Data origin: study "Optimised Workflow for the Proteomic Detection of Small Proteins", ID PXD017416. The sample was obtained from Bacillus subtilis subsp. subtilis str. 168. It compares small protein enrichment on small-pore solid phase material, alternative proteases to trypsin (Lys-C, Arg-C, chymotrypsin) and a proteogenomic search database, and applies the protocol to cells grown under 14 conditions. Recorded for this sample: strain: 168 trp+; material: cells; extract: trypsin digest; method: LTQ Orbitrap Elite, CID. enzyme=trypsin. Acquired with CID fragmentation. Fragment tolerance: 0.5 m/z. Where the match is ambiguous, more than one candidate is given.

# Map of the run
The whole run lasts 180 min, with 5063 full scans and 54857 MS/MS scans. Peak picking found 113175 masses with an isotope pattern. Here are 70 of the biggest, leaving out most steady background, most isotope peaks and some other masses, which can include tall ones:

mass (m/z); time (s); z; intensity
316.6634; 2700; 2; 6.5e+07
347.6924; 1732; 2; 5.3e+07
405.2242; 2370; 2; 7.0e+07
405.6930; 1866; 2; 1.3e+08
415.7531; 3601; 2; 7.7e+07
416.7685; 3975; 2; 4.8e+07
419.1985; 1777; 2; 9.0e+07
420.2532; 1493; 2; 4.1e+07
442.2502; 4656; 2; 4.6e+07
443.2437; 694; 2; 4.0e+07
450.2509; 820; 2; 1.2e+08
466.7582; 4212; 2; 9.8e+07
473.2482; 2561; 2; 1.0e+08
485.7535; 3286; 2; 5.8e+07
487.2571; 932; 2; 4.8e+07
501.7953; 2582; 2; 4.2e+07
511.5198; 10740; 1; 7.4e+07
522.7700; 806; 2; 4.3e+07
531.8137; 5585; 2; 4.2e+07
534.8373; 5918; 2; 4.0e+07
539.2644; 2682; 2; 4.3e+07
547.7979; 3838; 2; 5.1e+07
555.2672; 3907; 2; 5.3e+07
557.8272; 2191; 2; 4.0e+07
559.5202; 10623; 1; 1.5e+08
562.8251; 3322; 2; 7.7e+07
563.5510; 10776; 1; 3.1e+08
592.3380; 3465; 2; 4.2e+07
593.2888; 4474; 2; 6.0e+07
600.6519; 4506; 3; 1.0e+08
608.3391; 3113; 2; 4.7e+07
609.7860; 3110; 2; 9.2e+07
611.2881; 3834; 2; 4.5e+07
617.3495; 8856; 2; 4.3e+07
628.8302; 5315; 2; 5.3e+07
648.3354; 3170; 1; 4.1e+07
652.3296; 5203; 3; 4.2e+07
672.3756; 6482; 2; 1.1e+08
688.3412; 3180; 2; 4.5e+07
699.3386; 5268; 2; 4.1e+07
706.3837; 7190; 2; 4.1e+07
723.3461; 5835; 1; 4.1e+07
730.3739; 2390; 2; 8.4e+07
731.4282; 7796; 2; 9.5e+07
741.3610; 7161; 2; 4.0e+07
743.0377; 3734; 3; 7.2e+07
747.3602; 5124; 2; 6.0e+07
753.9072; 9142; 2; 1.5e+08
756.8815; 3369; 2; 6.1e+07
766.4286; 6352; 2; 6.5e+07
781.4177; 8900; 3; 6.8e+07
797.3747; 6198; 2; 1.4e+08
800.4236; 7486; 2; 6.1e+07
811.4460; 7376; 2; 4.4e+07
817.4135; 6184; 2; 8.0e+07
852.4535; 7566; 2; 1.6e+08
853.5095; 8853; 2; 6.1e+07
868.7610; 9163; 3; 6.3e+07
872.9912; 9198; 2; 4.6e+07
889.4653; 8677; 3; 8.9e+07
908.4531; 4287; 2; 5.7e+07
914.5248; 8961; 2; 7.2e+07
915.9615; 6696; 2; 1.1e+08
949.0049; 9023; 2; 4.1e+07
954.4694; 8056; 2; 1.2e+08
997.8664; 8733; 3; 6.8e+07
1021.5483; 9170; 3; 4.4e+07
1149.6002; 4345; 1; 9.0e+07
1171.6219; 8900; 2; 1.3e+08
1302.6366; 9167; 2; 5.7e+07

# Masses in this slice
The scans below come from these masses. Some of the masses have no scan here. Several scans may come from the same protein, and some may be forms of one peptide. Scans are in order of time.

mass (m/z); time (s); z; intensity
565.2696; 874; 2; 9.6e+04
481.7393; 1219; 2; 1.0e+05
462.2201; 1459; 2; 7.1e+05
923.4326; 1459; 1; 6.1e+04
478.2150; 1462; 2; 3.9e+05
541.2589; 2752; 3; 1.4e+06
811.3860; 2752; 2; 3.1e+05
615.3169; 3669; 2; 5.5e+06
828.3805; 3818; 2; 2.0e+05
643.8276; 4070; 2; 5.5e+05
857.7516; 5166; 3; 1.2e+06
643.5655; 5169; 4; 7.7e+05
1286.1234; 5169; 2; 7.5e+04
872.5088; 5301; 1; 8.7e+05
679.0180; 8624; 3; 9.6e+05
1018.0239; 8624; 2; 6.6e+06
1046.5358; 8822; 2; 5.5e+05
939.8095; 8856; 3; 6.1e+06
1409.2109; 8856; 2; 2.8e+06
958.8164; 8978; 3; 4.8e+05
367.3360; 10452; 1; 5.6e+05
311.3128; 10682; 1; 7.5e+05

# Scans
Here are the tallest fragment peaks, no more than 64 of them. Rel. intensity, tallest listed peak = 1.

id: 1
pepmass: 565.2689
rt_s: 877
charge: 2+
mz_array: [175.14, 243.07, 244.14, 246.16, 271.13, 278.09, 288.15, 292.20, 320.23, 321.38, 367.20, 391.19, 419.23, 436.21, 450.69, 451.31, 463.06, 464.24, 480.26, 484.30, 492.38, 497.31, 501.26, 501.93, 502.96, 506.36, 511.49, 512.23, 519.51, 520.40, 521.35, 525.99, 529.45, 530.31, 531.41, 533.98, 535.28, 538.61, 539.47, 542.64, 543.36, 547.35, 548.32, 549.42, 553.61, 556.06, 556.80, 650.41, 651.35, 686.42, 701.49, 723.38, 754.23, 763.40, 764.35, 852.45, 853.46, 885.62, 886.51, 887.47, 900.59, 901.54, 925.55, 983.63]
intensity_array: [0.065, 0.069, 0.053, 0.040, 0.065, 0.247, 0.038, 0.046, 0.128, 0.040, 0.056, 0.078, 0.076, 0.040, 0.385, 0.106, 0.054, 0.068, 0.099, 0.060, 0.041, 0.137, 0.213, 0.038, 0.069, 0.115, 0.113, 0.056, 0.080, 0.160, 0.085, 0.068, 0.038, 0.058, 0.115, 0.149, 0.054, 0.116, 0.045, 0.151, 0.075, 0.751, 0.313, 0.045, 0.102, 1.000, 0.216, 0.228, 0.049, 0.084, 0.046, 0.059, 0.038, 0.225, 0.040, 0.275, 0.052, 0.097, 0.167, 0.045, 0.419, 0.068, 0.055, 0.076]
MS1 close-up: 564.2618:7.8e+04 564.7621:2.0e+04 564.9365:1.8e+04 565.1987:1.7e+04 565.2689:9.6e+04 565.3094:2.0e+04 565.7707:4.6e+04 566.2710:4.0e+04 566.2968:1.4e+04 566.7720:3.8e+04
Explained peaks: 278.09 = y2 +MK, 650.41 = y5 +NEE, 763.40 = y6 +I, 900.59 = y7 +H, 450.69 = y7(2+), 501.26 = y8(2+) +T, 367.20 = b3 +[+57.0215]-ATH, 480.26 = b4 +I, 723.38 = b6 +NE, 852.45 = b7 +E, 556.06 = precursor-H2O(2+), 651.35 = y5 isotope, 764.35 = y6 isotope, 853.46 = b7 isotope, 901.54 = y7 isotope
Match: [+57.0215]-ATHINEEMK - 0.65

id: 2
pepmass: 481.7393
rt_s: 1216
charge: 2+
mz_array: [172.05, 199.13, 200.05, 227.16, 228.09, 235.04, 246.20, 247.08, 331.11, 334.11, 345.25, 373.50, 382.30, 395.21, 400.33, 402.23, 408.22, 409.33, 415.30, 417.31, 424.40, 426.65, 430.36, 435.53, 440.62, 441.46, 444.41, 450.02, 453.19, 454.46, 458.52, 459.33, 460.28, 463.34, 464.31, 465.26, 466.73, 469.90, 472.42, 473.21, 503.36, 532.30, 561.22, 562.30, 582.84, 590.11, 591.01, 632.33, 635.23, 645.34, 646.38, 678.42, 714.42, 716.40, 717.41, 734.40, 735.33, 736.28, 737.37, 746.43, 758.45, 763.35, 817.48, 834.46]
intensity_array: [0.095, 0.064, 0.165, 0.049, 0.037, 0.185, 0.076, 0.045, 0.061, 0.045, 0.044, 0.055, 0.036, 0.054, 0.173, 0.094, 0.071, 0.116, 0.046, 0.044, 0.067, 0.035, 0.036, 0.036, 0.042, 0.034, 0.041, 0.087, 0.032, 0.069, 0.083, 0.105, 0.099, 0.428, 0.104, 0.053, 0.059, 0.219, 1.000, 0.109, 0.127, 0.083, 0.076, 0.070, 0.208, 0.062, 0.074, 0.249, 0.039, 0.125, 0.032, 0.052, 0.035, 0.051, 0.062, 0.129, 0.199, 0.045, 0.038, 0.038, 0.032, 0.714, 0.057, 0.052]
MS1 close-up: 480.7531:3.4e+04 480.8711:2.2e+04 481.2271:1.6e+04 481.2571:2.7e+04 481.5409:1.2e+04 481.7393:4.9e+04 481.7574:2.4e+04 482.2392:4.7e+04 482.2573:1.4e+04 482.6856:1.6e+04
Explained peaks: 246.20 = y2 +AR, 345.25 = y3 +V, 402.23 = y4 +G, 503.36 = y5 +T, 632.33 = y6 +E, 763.35 = y7 +M, 834.46 = y8 +A, 200.05 = b2 +[+57.0215]-AA, 331.11 = b3 +M, 561.22 = b5 +ET, 717.41 = b7 +GV, 746.43 = y7-NH3, 172.05 = a2, 472.42 = precursor-H2O(2+)
Match: [+57.0215]-AAMETGVAR - 0.80

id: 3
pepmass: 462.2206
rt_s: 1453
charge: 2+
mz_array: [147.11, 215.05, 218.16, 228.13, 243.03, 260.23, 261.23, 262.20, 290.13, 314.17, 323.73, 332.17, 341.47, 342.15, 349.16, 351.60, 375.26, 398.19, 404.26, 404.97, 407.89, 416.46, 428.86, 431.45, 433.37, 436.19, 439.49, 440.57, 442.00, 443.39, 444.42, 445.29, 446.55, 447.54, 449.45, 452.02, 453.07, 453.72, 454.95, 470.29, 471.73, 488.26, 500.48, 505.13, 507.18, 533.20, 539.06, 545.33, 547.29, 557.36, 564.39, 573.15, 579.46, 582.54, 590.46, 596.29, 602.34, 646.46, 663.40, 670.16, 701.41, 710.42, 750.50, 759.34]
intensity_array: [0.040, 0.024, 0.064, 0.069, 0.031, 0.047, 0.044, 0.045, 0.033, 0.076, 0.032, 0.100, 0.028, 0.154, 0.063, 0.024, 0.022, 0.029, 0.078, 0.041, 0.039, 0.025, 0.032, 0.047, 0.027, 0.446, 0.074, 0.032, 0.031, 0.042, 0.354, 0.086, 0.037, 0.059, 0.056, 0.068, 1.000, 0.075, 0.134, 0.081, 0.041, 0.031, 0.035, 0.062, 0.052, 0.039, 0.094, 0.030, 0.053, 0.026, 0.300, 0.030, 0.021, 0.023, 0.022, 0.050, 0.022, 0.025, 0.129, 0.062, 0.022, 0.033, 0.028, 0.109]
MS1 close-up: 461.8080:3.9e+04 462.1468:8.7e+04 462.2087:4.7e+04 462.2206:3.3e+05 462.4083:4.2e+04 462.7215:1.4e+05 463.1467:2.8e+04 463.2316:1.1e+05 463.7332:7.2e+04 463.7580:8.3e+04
Explained peaks: 147.11 = y1 +K, 218.16 = y2 +A, 349.16 = y3 +M, 436.19 = y4 +S, 564.39 = y5 +Q, 663.40 = y6 +V, 488.26 = b4, 243.03 = b2-H2O, 342.15 = b3-H2O, 470.29 = b4-H2O, 759.34 = b7-H2O, 332.17 = a3 or y3-NH3, 453.07 = precursor-H2O(2+)
Match: EMVQSMAK - 0.98

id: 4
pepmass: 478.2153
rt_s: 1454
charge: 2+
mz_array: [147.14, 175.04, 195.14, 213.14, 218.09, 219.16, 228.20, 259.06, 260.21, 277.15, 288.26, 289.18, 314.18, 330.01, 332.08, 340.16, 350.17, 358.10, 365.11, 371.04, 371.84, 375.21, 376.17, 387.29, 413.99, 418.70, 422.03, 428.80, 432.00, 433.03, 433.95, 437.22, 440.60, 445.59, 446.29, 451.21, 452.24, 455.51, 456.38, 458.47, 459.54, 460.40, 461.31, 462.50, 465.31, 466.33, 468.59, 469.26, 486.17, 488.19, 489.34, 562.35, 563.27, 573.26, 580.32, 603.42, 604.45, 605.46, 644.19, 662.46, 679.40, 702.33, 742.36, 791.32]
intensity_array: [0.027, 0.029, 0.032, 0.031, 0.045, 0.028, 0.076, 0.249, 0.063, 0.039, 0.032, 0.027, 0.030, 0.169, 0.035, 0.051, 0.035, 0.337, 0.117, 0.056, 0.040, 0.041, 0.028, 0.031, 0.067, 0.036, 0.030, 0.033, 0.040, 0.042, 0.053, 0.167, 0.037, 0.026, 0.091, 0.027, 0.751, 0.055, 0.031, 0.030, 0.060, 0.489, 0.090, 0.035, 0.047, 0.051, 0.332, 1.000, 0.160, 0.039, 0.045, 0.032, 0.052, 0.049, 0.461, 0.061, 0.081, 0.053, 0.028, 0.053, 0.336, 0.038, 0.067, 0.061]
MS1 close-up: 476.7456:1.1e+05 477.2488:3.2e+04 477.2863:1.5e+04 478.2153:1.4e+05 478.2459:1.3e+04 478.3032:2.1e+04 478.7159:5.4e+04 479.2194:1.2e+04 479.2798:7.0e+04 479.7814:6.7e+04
Explained peaks: 147.14 = y1 +K, 218.09 = y2 +A, 365.11 = y3 +M[+15.9949], 452.24 = y4 +S, 580.32 = y5 +Q, 679.40 = y6 +V, 277.15 = b2 +EM[+15.9949], 562.35 = y5-H2O, 259.06 = b2-H2O, 358.10 = b3-H2O, 486.17 = b4-H2O, 573.26 = b5-H2O, 791.32 = b7-H2O, 469.26 = precursor-H2O(2+)
Match: EM[+15.9949]VQSM[+15.9949]AK - 0.99

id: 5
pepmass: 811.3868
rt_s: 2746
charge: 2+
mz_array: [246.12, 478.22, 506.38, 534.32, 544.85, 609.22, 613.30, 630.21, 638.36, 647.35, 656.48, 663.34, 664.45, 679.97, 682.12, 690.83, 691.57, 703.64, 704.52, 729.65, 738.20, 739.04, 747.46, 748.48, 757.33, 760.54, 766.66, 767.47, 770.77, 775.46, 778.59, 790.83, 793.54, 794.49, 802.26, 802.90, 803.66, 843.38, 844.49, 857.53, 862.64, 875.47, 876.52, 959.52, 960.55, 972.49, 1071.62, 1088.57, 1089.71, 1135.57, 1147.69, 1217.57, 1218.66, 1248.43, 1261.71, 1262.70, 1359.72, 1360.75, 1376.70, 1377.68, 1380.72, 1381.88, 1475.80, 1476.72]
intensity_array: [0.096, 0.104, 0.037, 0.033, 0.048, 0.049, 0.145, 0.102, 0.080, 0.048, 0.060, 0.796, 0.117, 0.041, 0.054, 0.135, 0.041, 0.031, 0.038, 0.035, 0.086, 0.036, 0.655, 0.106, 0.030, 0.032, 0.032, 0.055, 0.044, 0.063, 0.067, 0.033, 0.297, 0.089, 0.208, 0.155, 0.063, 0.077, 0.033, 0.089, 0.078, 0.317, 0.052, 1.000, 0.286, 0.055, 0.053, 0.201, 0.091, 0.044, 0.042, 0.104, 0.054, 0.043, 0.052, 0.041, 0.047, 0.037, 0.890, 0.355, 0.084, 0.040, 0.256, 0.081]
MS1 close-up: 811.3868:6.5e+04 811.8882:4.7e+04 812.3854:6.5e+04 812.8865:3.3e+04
Explained peaks: 246.12 = y2 +VK, 663.34 = y6, 875.47 = y8 +PN[+0.9840], 1088.57 = y10 +GR, 544.85 = y10(2+), 1217.57 = y11 +E, 1380.72 = y12 +Y, 690.83 = y12(2+), 534.32 = b5, 747.46 = b7 +GR, 844.49 = b8 +P, 959.52 = b9 +N[+0.9840], 1147.69 = b11 +GM, 1261.71 = b12 +N, 1376.70 = b13 +D, 760.54 = y7-H2O, 857.53 = y8-H2O, 1071.62 = y10-NH3, 1359.72 = b13-NH3, 506.38 = a5, 1475.80 = b14 or y13-H2O, 802.26 = precursor-H2O(2+), 664.45 = y6 isotope, 748.48 = b7 isotope, 876.52 = y8 isotope, 960.55 = b9 isotope, 1089.71 = y10 isotope, 1218.66 = y11 isotope, 1262.70 = b12 isotope, 1360.75 = b13-NH3 isotope, 1377.68 = b13 isotope, 1381.88 = y12 isotope
Match: GAIYEGRPN[+0.9840]GMNDVK - 0.99

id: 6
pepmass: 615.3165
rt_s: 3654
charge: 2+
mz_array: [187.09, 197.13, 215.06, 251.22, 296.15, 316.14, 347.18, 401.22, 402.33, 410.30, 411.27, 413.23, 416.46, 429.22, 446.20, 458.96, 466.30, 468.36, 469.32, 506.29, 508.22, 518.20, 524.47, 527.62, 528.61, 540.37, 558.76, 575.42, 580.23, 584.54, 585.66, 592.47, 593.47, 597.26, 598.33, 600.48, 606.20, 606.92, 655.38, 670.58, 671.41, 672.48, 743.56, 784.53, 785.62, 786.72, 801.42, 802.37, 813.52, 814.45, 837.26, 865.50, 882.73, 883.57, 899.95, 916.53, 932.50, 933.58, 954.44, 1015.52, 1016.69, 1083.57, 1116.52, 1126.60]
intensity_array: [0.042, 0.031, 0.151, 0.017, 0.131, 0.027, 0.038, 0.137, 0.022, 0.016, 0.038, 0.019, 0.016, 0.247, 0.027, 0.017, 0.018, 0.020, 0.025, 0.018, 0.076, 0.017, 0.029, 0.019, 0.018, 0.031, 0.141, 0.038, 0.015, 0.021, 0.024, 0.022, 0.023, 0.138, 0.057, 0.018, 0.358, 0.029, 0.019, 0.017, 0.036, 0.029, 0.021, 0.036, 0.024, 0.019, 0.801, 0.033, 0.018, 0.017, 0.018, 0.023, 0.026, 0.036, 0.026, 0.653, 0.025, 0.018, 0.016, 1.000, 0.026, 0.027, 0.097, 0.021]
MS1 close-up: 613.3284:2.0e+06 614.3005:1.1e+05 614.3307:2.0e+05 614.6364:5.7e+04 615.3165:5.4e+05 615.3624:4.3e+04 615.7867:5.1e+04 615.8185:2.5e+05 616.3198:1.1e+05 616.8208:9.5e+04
Explained peaks: 347.18 = y3 +AEK, 446.20 = y4 +V, 575.42 = y5 +E, 801.42 = y7 +PE, 916.53 = y8 +D, 1015.52 = y9 +V, 1116.52 = y10 +T, 558.76 = y10(2+), 215.06 = b2 +IT, 429.22 = b4 +VD, 883.57 = b8, 1083.57 = b10 +AE, 197.13 = b2-H2O, 296.15 = b3-H2O, 411.27 = b4-H2O, 865.50 = b8-H2O, 187.09 = a2, 401.22 = a4 or y7(2+), 606.20 = precursor-H2O(2+), 802.37 = y7 isotope, 1016.69 = y9 isotope
Match: ITVDPEEVAEK - 0.99

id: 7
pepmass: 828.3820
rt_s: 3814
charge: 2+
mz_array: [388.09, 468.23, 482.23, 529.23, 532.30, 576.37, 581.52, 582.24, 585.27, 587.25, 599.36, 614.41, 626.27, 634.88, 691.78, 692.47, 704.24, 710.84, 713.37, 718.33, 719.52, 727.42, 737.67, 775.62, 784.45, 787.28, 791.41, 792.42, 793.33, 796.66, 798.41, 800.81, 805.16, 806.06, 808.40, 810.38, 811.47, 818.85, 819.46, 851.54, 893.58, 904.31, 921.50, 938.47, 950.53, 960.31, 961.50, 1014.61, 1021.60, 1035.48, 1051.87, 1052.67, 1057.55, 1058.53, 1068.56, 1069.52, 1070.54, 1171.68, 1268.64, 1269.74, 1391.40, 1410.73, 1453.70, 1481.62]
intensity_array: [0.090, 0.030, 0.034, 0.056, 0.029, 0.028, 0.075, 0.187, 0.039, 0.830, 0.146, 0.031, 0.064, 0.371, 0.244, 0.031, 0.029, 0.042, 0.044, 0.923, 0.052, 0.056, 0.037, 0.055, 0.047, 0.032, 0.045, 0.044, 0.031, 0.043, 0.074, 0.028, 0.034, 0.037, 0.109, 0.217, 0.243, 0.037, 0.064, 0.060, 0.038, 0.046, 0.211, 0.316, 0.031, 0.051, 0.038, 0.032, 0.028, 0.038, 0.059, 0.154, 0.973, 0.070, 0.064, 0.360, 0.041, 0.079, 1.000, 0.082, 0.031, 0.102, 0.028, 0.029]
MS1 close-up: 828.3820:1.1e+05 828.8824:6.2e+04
Explained peaks: 587.25 = y5, 718.33 = y6 +M, 1057.55 = y9 +PEI, 1171.68 = y10 +N, 1268.64 = y11 +P, 634.88 = y11(2+), 691.78 = y12(2+) +N, 727.42 = y13(2+) +A, 388.09 = b4, 599.36 = b6 +PN, 938.47 = b9 +PEI, 1069.52 = b10 +M, 1410.73 = b13 +PED, 1481.62 = b14 +A, 468.23 = b5-NH3, 582.24 = b6-NH3, 808.40 = b8-NH3, 921.50 = b9-NH3, 819.46 = precursor-H2O(2+), 719.52 = y6 isotope, 1058.53 = y9 isotope, 1070.54 = b10 isotope, 1269.74 = y11 isotope
Match: AMANPNPEIMPEDAR - 0.99

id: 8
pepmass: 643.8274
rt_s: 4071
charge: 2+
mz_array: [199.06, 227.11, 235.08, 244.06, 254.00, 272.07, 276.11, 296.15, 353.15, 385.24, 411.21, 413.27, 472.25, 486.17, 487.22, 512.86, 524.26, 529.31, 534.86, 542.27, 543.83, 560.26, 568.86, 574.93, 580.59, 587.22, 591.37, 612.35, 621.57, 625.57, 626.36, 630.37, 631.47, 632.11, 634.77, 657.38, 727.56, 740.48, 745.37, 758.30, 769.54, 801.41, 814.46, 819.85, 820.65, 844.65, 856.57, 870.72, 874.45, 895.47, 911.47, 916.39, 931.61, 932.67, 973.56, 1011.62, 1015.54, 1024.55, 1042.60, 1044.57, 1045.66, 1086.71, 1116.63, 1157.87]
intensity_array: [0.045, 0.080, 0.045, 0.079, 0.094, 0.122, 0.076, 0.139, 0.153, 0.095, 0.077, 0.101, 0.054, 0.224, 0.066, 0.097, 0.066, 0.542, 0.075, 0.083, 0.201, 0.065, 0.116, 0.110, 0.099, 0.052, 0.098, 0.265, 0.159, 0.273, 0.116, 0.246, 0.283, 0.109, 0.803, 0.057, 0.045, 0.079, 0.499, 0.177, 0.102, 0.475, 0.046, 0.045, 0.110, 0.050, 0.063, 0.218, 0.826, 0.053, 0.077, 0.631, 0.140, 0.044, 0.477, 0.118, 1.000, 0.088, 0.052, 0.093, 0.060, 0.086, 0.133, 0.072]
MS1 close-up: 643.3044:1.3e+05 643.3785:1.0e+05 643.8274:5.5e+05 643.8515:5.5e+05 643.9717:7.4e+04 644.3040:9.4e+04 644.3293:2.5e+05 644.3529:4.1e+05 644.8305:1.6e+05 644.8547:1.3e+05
Compared with scan 6, this peptide measures about 57.02 Da heavier. Shared peaks include scan 6's y7, y8, y9 and y10. Shifted by that mass: that scan's b2 to 272.07, b4 to 486.17.
Explained peaks: 276.11 = y2 +EK, 801.41 = y7, 916.39 = y8 +D, 1015.54 = y9 +V, 1116.63 = y10 +T, 272.07 = b2 +[+57.0215]-IT, 486.17 = b4 +VD, 1011.62 = b9, 254.00 = b2-H2O, 353.15 = b3-H2O, 244.06 = a2, 634.77 = precursor-H2O(2+), 487.22 = b4 isotope
Match: [+57.0215]-ITVDPEEVAEK - 0.50

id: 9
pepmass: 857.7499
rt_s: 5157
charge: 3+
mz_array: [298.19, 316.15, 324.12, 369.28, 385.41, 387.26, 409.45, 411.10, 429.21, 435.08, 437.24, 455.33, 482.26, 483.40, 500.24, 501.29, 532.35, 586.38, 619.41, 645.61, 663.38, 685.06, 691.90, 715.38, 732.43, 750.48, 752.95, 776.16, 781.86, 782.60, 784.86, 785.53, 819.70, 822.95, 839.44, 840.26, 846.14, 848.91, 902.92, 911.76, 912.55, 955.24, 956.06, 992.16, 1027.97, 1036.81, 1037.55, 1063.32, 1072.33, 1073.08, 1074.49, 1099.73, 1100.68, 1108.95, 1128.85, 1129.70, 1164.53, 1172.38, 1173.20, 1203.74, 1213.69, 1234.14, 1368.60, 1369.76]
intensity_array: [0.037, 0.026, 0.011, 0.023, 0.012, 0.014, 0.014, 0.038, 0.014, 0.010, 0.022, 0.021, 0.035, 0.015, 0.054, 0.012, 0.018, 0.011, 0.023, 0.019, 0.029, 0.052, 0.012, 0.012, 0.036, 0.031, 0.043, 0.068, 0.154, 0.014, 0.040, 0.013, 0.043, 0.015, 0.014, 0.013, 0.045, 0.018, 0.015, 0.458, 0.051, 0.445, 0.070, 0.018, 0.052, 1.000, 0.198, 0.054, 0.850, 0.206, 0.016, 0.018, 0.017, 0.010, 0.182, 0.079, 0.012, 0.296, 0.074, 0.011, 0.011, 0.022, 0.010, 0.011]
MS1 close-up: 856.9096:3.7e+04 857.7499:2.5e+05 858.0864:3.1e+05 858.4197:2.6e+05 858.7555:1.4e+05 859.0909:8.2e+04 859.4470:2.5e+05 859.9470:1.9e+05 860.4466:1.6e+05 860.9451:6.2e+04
Explained peaks: 685.06 = y11(2+), 784.86 = y13(2+) +AE, 911.76 = y16(2+) +PGV, 955.24 = y17(2+) +S, 1036.81 = y18(2+) +Y, 1072.33 = y19(2+) +A, 1128.85 = y20(2+) +L, 752.95 = y20(3+), 1172.38 = y21(2+) +S, 781.86 = y21(3+), 316.15 = b3 +DLS, 500.24 = b5 +LA, 663.38 = b6 +Y, 750.48 = b7 +S, 298.19 = b3-H2O, 411.10 = b4-H2O, 482.26 = b5-H2O, 732.43 = b7-H2O, 483.40 = b5-H2O isotope, 501.29 = b5 isotope
Match: DLSLAYSPGVAEPC[+57.0215]KDIHEDINK - 0.99

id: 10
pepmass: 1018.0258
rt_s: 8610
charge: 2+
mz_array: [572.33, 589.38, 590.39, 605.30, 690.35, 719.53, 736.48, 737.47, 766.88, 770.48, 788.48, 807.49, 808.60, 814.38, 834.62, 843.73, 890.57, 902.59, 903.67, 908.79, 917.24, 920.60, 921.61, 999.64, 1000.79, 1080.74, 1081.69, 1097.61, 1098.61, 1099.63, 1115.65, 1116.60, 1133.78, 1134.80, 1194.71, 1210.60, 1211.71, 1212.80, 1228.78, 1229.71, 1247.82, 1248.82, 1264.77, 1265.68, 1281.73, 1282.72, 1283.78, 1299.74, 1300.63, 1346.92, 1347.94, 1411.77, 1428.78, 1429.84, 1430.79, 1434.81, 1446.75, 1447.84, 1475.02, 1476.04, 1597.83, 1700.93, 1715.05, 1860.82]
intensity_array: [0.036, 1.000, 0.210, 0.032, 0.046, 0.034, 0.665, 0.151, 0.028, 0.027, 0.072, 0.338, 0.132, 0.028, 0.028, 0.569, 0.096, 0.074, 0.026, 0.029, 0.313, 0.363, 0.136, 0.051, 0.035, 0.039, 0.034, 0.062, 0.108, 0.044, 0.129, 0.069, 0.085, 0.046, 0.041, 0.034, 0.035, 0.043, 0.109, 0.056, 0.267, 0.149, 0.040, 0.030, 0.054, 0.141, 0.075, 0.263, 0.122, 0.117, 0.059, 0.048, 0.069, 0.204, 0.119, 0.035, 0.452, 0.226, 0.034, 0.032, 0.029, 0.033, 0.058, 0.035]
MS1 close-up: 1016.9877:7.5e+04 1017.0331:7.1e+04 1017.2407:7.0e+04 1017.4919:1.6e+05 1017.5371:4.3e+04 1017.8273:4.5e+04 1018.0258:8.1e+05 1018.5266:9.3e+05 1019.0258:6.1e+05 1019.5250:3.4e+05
Explained peaks: 589.38 = y5, 736.48 = y6 +F, 807.49 = y7 +A, 920.60 = y8 +L, 1133.78 = y10 +NV, 1247.82 = y11 +N, 1346.92 = y12 +V, 1475.02 = y13 +Q, 843.73 = y15(2+) +PN, 917.24 = y16(2+) +F, 788.48 = b7, 1115.65 = b10 +NNV, 1228.78 = b11 +L, 1299.74 = b12 +A, 1446.75 = b13 +F, 572.33 = y5-NH3, 719.53 = y6-NH3, 770.48 = b7-H2O, 999.64 = b9-NH3, 1097.61 = b10-H2O, 1098.61 = b10-NH3, 1210.60 = b11-H2O, 1211.71 = b11-NH3, 1281.73 = b12-H2O, 1282.72 = b12-NH3, 1428.78 = b13-H2O, 1429.84 = b13-NH3, 590.39 = y5 isotope, 737.47 = y6 isotope, 808.60 = y7 isotope, 921.61 = y8 isotope, 1000.79 = b9-NH3 isotope, 1099.63 = b10-NH3 isotope, 1116.60 = b10 isotope, 1134.80 = y10 isotope, 1229.71 = b11 isotope, 1248.82 = y11 isotope, 1283.78 = b12-NH3 isotope, 1300.63 = b12 isotope, 1347.94 = y12 isotope, 1430.79 = b13-NH3 isotope, 1447.84 = b13 isotope, 1476.04 = y13 isotope
Match: SDFPNQVNNVLAFPGIFR - 0.99

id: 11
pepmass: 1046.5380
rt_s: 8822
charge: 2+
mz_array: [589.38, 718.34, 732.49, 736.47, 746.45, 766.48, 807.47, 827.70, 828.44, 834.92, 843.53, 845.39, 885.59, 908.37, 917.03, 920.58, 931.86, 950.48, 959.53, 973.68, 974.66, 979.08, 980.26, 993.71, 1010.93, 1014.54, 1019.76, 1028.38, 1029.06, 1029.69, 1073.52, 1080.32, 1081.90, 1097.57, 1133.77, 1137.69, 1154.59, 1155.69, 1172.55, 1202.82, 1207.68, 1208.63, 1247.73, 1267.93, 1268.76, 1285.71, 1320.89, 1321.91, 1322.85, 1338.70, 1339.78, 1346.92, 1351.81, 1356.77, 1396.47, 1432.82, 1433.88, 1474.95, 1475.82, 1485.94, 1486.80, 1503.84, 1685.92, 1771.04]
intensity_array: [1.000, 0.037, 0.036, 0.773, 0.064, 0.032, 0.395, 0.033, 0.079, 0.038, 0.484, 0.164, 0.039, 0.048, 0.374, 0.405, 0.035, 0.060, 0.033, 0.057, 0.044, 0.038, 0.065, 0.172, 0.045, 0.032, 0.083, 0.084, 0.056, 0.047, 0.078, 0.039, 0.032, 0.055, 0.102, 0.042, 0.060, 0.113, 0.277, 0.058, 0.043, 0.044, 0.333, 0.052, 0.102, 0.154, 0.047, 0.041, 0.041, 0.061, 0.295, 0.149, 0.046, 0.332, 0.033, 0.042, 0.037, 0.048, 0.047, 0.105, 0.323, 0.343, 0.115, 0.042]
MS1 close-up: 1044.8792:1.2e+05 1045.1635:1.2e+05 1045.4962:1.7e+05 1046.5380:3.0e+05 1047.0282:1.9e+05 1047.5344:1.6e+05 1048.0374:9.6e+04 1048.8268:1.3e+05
Compared with scan 10, this peptide measures about 57.02 Da heavier. Shared peaks include that scan's y7, y8, y10, y11, y12, y13, y15(2+) and y16(2+). Shifted by that mass: scan 10's b7 to 845.39, b10 to 1172.55, b11 to 1285.71, b12 to 1356.77, b13 to 1503.84.
Explained peaks: 589.38 = y5, 736.47 = y6 +F, 807.47 = y7 +A, 920.58 = y8 +L, 1019.76 = y9 +V, 1133.77 = y10 +N, 1247.73 = y11 +N, 1346.92 = y12 +V, 1474.95 = y13 +Q, 1685.92 = y15 +PN, 843.53 = y15(2+), 917.03 = y16(2+) +F, 746.45 = b6, 845.39 = b7 +V, 959.53 = b8 +N, 1073.52 = b9 +N, 1172.55 = b10 +V, 1285.71 = b11 +L, 1356.77 = b12 +A, 1503.84 = b13 +F, 1771.04 = b16 +PGI, 828.44 = b7-NH3, 1154.59 = b10-H2O, 1155.69 = b10-NH3, 1268.76 = b11-NH3, 1338.70 = b12-H2O, 1339.78 = b12-NH3, 718.34 = a6
Match: [+57.0215]-SDFPNQVNNVLAFPGIFR - 0.75; alternatively SD[+57.0215]FPNQVNNVLAFPGIFR - 0.05
The fragments leave the site open.

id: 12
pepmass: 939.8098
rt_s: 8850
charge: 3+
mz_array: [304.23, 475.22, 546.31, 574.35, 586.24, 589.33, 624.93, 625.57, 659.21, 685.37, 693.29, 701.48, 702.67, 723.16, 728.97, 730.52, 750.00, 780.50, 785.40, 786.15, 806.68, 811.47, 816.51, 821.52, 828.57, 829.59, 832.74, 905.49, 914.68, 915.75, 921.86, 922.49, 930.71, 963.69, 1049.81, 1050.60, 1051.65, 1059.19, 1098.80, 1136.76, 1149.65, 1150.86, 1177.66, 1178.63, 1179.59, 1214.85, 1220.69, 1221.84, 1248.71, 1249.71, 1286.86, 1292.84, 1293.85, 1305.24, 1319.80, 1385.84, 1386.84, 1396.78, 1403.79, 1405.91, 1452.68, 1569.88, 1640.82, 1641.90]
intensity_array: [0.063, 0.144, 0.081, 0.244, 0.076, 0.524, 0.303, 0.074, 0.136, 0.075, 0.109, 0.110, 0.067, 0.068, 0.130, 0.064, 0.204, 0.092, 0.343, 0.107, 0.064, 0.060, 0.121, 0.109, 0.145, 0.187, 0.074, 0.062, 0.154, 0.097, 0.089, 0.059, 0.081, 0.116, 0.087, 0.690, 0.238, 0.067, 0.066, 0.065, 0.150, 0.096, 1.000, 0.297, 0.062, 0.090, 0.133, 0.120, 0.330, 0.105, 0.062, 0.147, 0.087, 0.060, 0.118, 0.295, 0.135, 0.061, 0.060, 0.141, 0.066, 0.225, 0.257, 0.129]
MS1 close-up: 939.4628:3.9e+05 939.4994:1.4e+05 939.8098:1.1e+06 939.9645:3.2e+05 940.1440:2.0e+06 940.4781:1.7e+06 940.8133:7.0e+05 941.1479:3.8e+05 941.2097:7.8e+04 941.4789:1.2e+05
Explained peaks: 304.23 = y2 +ER, 546.31 = y4 +IE, 659.21 = y5 +I, 806.68 = y6 +F, 1177.66 = y9 +PNC[+57.0215], 589.33 = y9(2+), 1248.71 = y10 +A, 624.93 = y10(2+), 1319.80 = y11 +A, 1059.19 = y19(2+), 701.48 = b6, 914.68 = b9 +GGV, 1385.84 = b13, 693.29 = b13(2+), 750.00 = b14(2+) +I, 1569.88 = b15 +A, 785.40 = b15(2+), 1640.82 = b16 +A, 1136.76 = b21(2+), 730.52 = a7, 915.75 = b9 isotope, 1178.63 = y9 isotope, 1249.71 = y10 isotope, 1386.84 = b13 isotope, 1641.90 = b16 isotope
Match: LLEPTFGGVNLEDIAAPNC[+57.0215]FIIEER - 0.90

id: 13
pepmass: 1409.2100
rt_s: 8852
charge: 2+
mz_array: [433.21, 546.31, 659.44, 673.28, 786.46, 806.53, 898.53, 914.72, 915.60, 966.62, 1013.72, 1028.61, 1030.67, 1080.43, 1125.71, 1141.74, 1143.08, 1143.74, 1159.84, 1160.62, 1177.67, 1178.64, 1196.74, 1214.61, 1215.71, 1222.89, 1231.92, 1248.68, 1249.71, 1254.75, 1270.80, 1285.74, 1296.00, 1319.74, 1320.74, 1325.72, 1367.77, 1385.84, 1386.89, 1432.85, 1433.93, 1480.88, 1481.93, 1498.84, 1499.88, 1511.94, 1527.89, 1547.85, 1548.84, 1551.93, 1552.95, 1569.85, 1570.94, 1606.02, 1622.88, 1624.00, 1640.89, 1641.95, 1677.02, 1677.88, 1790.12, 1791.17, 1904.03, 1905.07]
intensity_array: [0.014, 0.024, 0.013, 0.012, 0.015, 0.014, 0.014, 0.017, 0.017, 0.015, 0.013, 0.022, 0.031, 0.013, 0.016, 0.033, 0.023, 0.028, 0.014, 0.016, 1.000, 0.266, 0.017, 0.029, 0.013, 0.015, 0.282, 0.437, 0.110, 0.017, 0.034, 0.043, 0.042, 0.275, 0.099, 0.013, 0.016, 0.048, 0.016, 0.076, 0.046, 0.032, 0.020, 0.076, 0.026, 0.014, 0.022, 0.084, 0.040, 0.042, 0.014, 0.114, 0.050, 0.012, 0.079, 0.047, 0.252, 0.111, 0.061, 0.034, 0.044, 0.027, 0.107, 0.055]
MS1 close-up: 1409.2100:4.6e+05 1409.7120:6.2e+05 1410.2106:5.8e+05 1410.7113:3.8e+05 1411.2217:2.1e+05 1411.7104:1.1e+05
The same neutral mass as scan 12, at another charge and at about the same time. Shared peaks include that scan's b15, b16, y4, y5, y6, y9, y10 and y11.
Explained peaks: 546.31 = y4, 659.44 = y5 +I, 806.53 = y6 +F, 1177.67 = y9 +PNC[+57.0215], 1248.68 = y10 +A, 1319.74 = y11 +A, 1432.85 = y12 +I, 1547.85 = y13 +D, 1677.02 = y14 +E, 1790.12 = y15 +L, 1904.03 = y16 +N, 1030.67 = y18(2+) +GV, 1231.92 = y22(2+), 1028.61 = b10, 1141.74 = b11 +L, 1270.80 = b12 +E, 1385.84 = b13 +D, 1498.84 = b14 +I, 1569.85 = b15 +A, 1640.89 = b16 +A, 1367.77 = b13-H2O, 1480.88 = b14-H2O, 1551.93 = b15-H2O, 1622.88 = b16-H2O, 1178.64 = y9 isotope, 1249.71 = y10 isotope, 1320.74 = y11 isotope, 1386.89 = b13 isotope, 1433.93 = y12 isotope, 1499.88 = b14 isotope, 1548.84 = y13 isotope, 1570.94 = b15 isotope, 1641.95 = b16 isotope, 1677.88 = y14 isotope, 1791.17 = y15 isotope, 1905.07 = y16 isotope
Match: LLEPTFGGVNLEDIAAPNC[+57.0215]FIIEER - 0.99

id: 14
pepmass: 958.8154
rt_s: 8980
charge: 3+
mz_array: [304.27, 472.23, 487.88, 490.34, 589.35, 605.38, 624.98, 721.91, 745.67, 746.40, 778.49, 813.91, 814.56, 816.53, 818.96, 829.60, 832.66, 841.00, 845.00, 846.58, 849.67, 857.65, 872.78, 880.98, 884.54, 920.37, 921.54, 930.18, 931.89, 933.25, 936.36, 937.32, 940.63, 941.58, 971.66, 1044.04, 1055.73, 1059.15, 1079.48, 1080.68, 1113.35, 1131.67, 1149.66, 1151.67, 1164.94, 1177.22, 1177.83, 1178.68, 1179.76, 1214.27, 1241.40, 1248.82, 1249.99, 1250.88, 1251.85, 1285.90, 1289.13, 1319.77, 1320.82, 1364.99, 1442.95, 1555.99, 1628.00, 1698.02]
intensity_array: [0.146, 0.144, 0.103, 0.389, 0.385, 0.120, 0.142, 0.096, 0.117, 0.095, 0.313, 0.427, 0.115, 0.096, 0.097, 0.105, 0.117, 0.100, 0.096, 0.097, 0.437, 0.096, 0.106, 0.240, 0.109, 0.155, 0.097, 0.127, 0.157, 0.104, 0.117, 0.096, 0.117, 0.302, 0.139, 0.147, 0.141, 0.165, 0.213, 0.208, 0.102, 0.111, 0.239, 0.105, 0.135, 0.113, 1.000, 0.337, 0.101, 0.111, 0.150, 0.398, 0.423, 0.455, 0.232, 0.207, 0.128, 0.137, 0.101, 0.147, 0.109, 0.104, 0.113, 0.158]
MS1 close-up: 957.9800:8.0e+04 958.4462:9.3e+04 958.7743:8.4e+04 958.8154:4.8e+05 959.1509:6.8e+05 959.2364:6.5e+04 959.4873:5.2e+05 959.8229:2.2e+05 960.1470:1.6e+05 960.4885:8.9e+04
Explained peaks: 304.27 = y2 +ER, 1080.68 = y8, 1177.83 = y9 +P, 589.35 = y9(2+), 1248.82 = y10 +A, 624.98 = y10(2+), 1319.77 = y11 +A, 1059.15 = y19(2+), 971.66 = b9, 1442.95 = b13, 721.91 = b13(2+), 1555.99 = b14 +I, 778.49 = b14(2+), 813.91 = b15(2+) +A, 1698.02 = b16 +A, 849.67 = b16(2+), 1178.68 = y9 isotope, 1320.82 = y11 isotope
Match: [+57.0215]-LLEPTFGGVNLEDIAAPNC[+57.0215]FIIEER - 0.30

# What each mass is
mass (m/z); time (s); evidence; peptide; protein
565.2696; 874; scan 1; [+57.0215]-ATHINEEMK (uncertain); ytsJ, if the peptide is right
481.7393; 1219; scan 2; [+57.0215]-AAMETGVAR (uncertain); ytsJ, if the peptide is right
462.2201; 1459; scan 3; EMVQSMAK; ytsJ
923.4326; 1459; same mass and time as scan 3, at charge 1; EMVQSMAK; ytsJ
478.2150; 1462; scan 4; EM[+15.9949]VQSM[+15.9949]AK; ytsJ
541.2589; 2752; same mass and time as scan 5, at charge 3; GAIYEGRPN[+0.9840]GMNDVK; ytsJ
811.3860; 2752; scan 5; GAIYEGRPN[+0.9840]GMNDVK; ytsJ
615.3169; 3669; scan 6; ITVDPEEVAEK; ytsJ
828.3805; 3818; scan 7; AMANPNPEIMPEDAR; ytsJ
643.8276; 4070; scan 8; [+57.0215]-ITVDPEEVAEK (uncertain); ytsJ, if the peptide is right
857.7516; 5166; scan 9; DLSLAYSPGVAEPC[+57.0215]KDIHEDINK; ytsJ
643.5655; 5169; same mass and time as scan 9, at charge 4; DLSLAYSPGVAEPC[+57.0215]KDIHEDINK; ytsJ
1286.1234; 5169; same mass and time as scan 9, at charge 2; DLSLAYSPGVAEPC[+57.0215]KDIHEDINK; ytsJ
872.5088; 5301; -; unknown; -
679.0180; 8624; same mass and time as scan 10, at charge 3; SDFPNQVNNVLAFPGIFR; ytsJ
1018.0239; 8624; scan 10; SDFPNQVNNVLAFPGIFR; ytsJ
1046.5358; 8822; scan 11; [+57.0215]-SDFPNQVNNVLAFPGIFR (site uncertain); ytsJ
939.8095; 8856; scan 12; LLEPTFGGVNLEDIAAPNC[+57.0215]FIIEER; ytsJ
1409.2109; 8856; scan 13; LLEPTFGGVNLEDIAAPNC[+57.0215]FIIEER; ytsJ
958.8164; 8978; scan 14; [+57.0215]-LLEPTFGGVNLEDIAAPNC[+57.0215]FIIEER (only a guess); ytsJ, if the peptide is right
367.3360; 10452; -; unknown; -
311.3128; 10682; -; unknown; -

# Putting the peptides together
- Scans 3, 4, 5, 6, 7, 9, 10, 11, 12 and 13: 7 peptides of Bifunctional malic/malolactic enzyme (ytsJ, O34962). These scans cover residues 31-53, 122-146, 218-232, 270-277, 283-297, 309-326 and 391-401 of its 410 residues. Scans 1, 2, 8 and 14 may belong here too.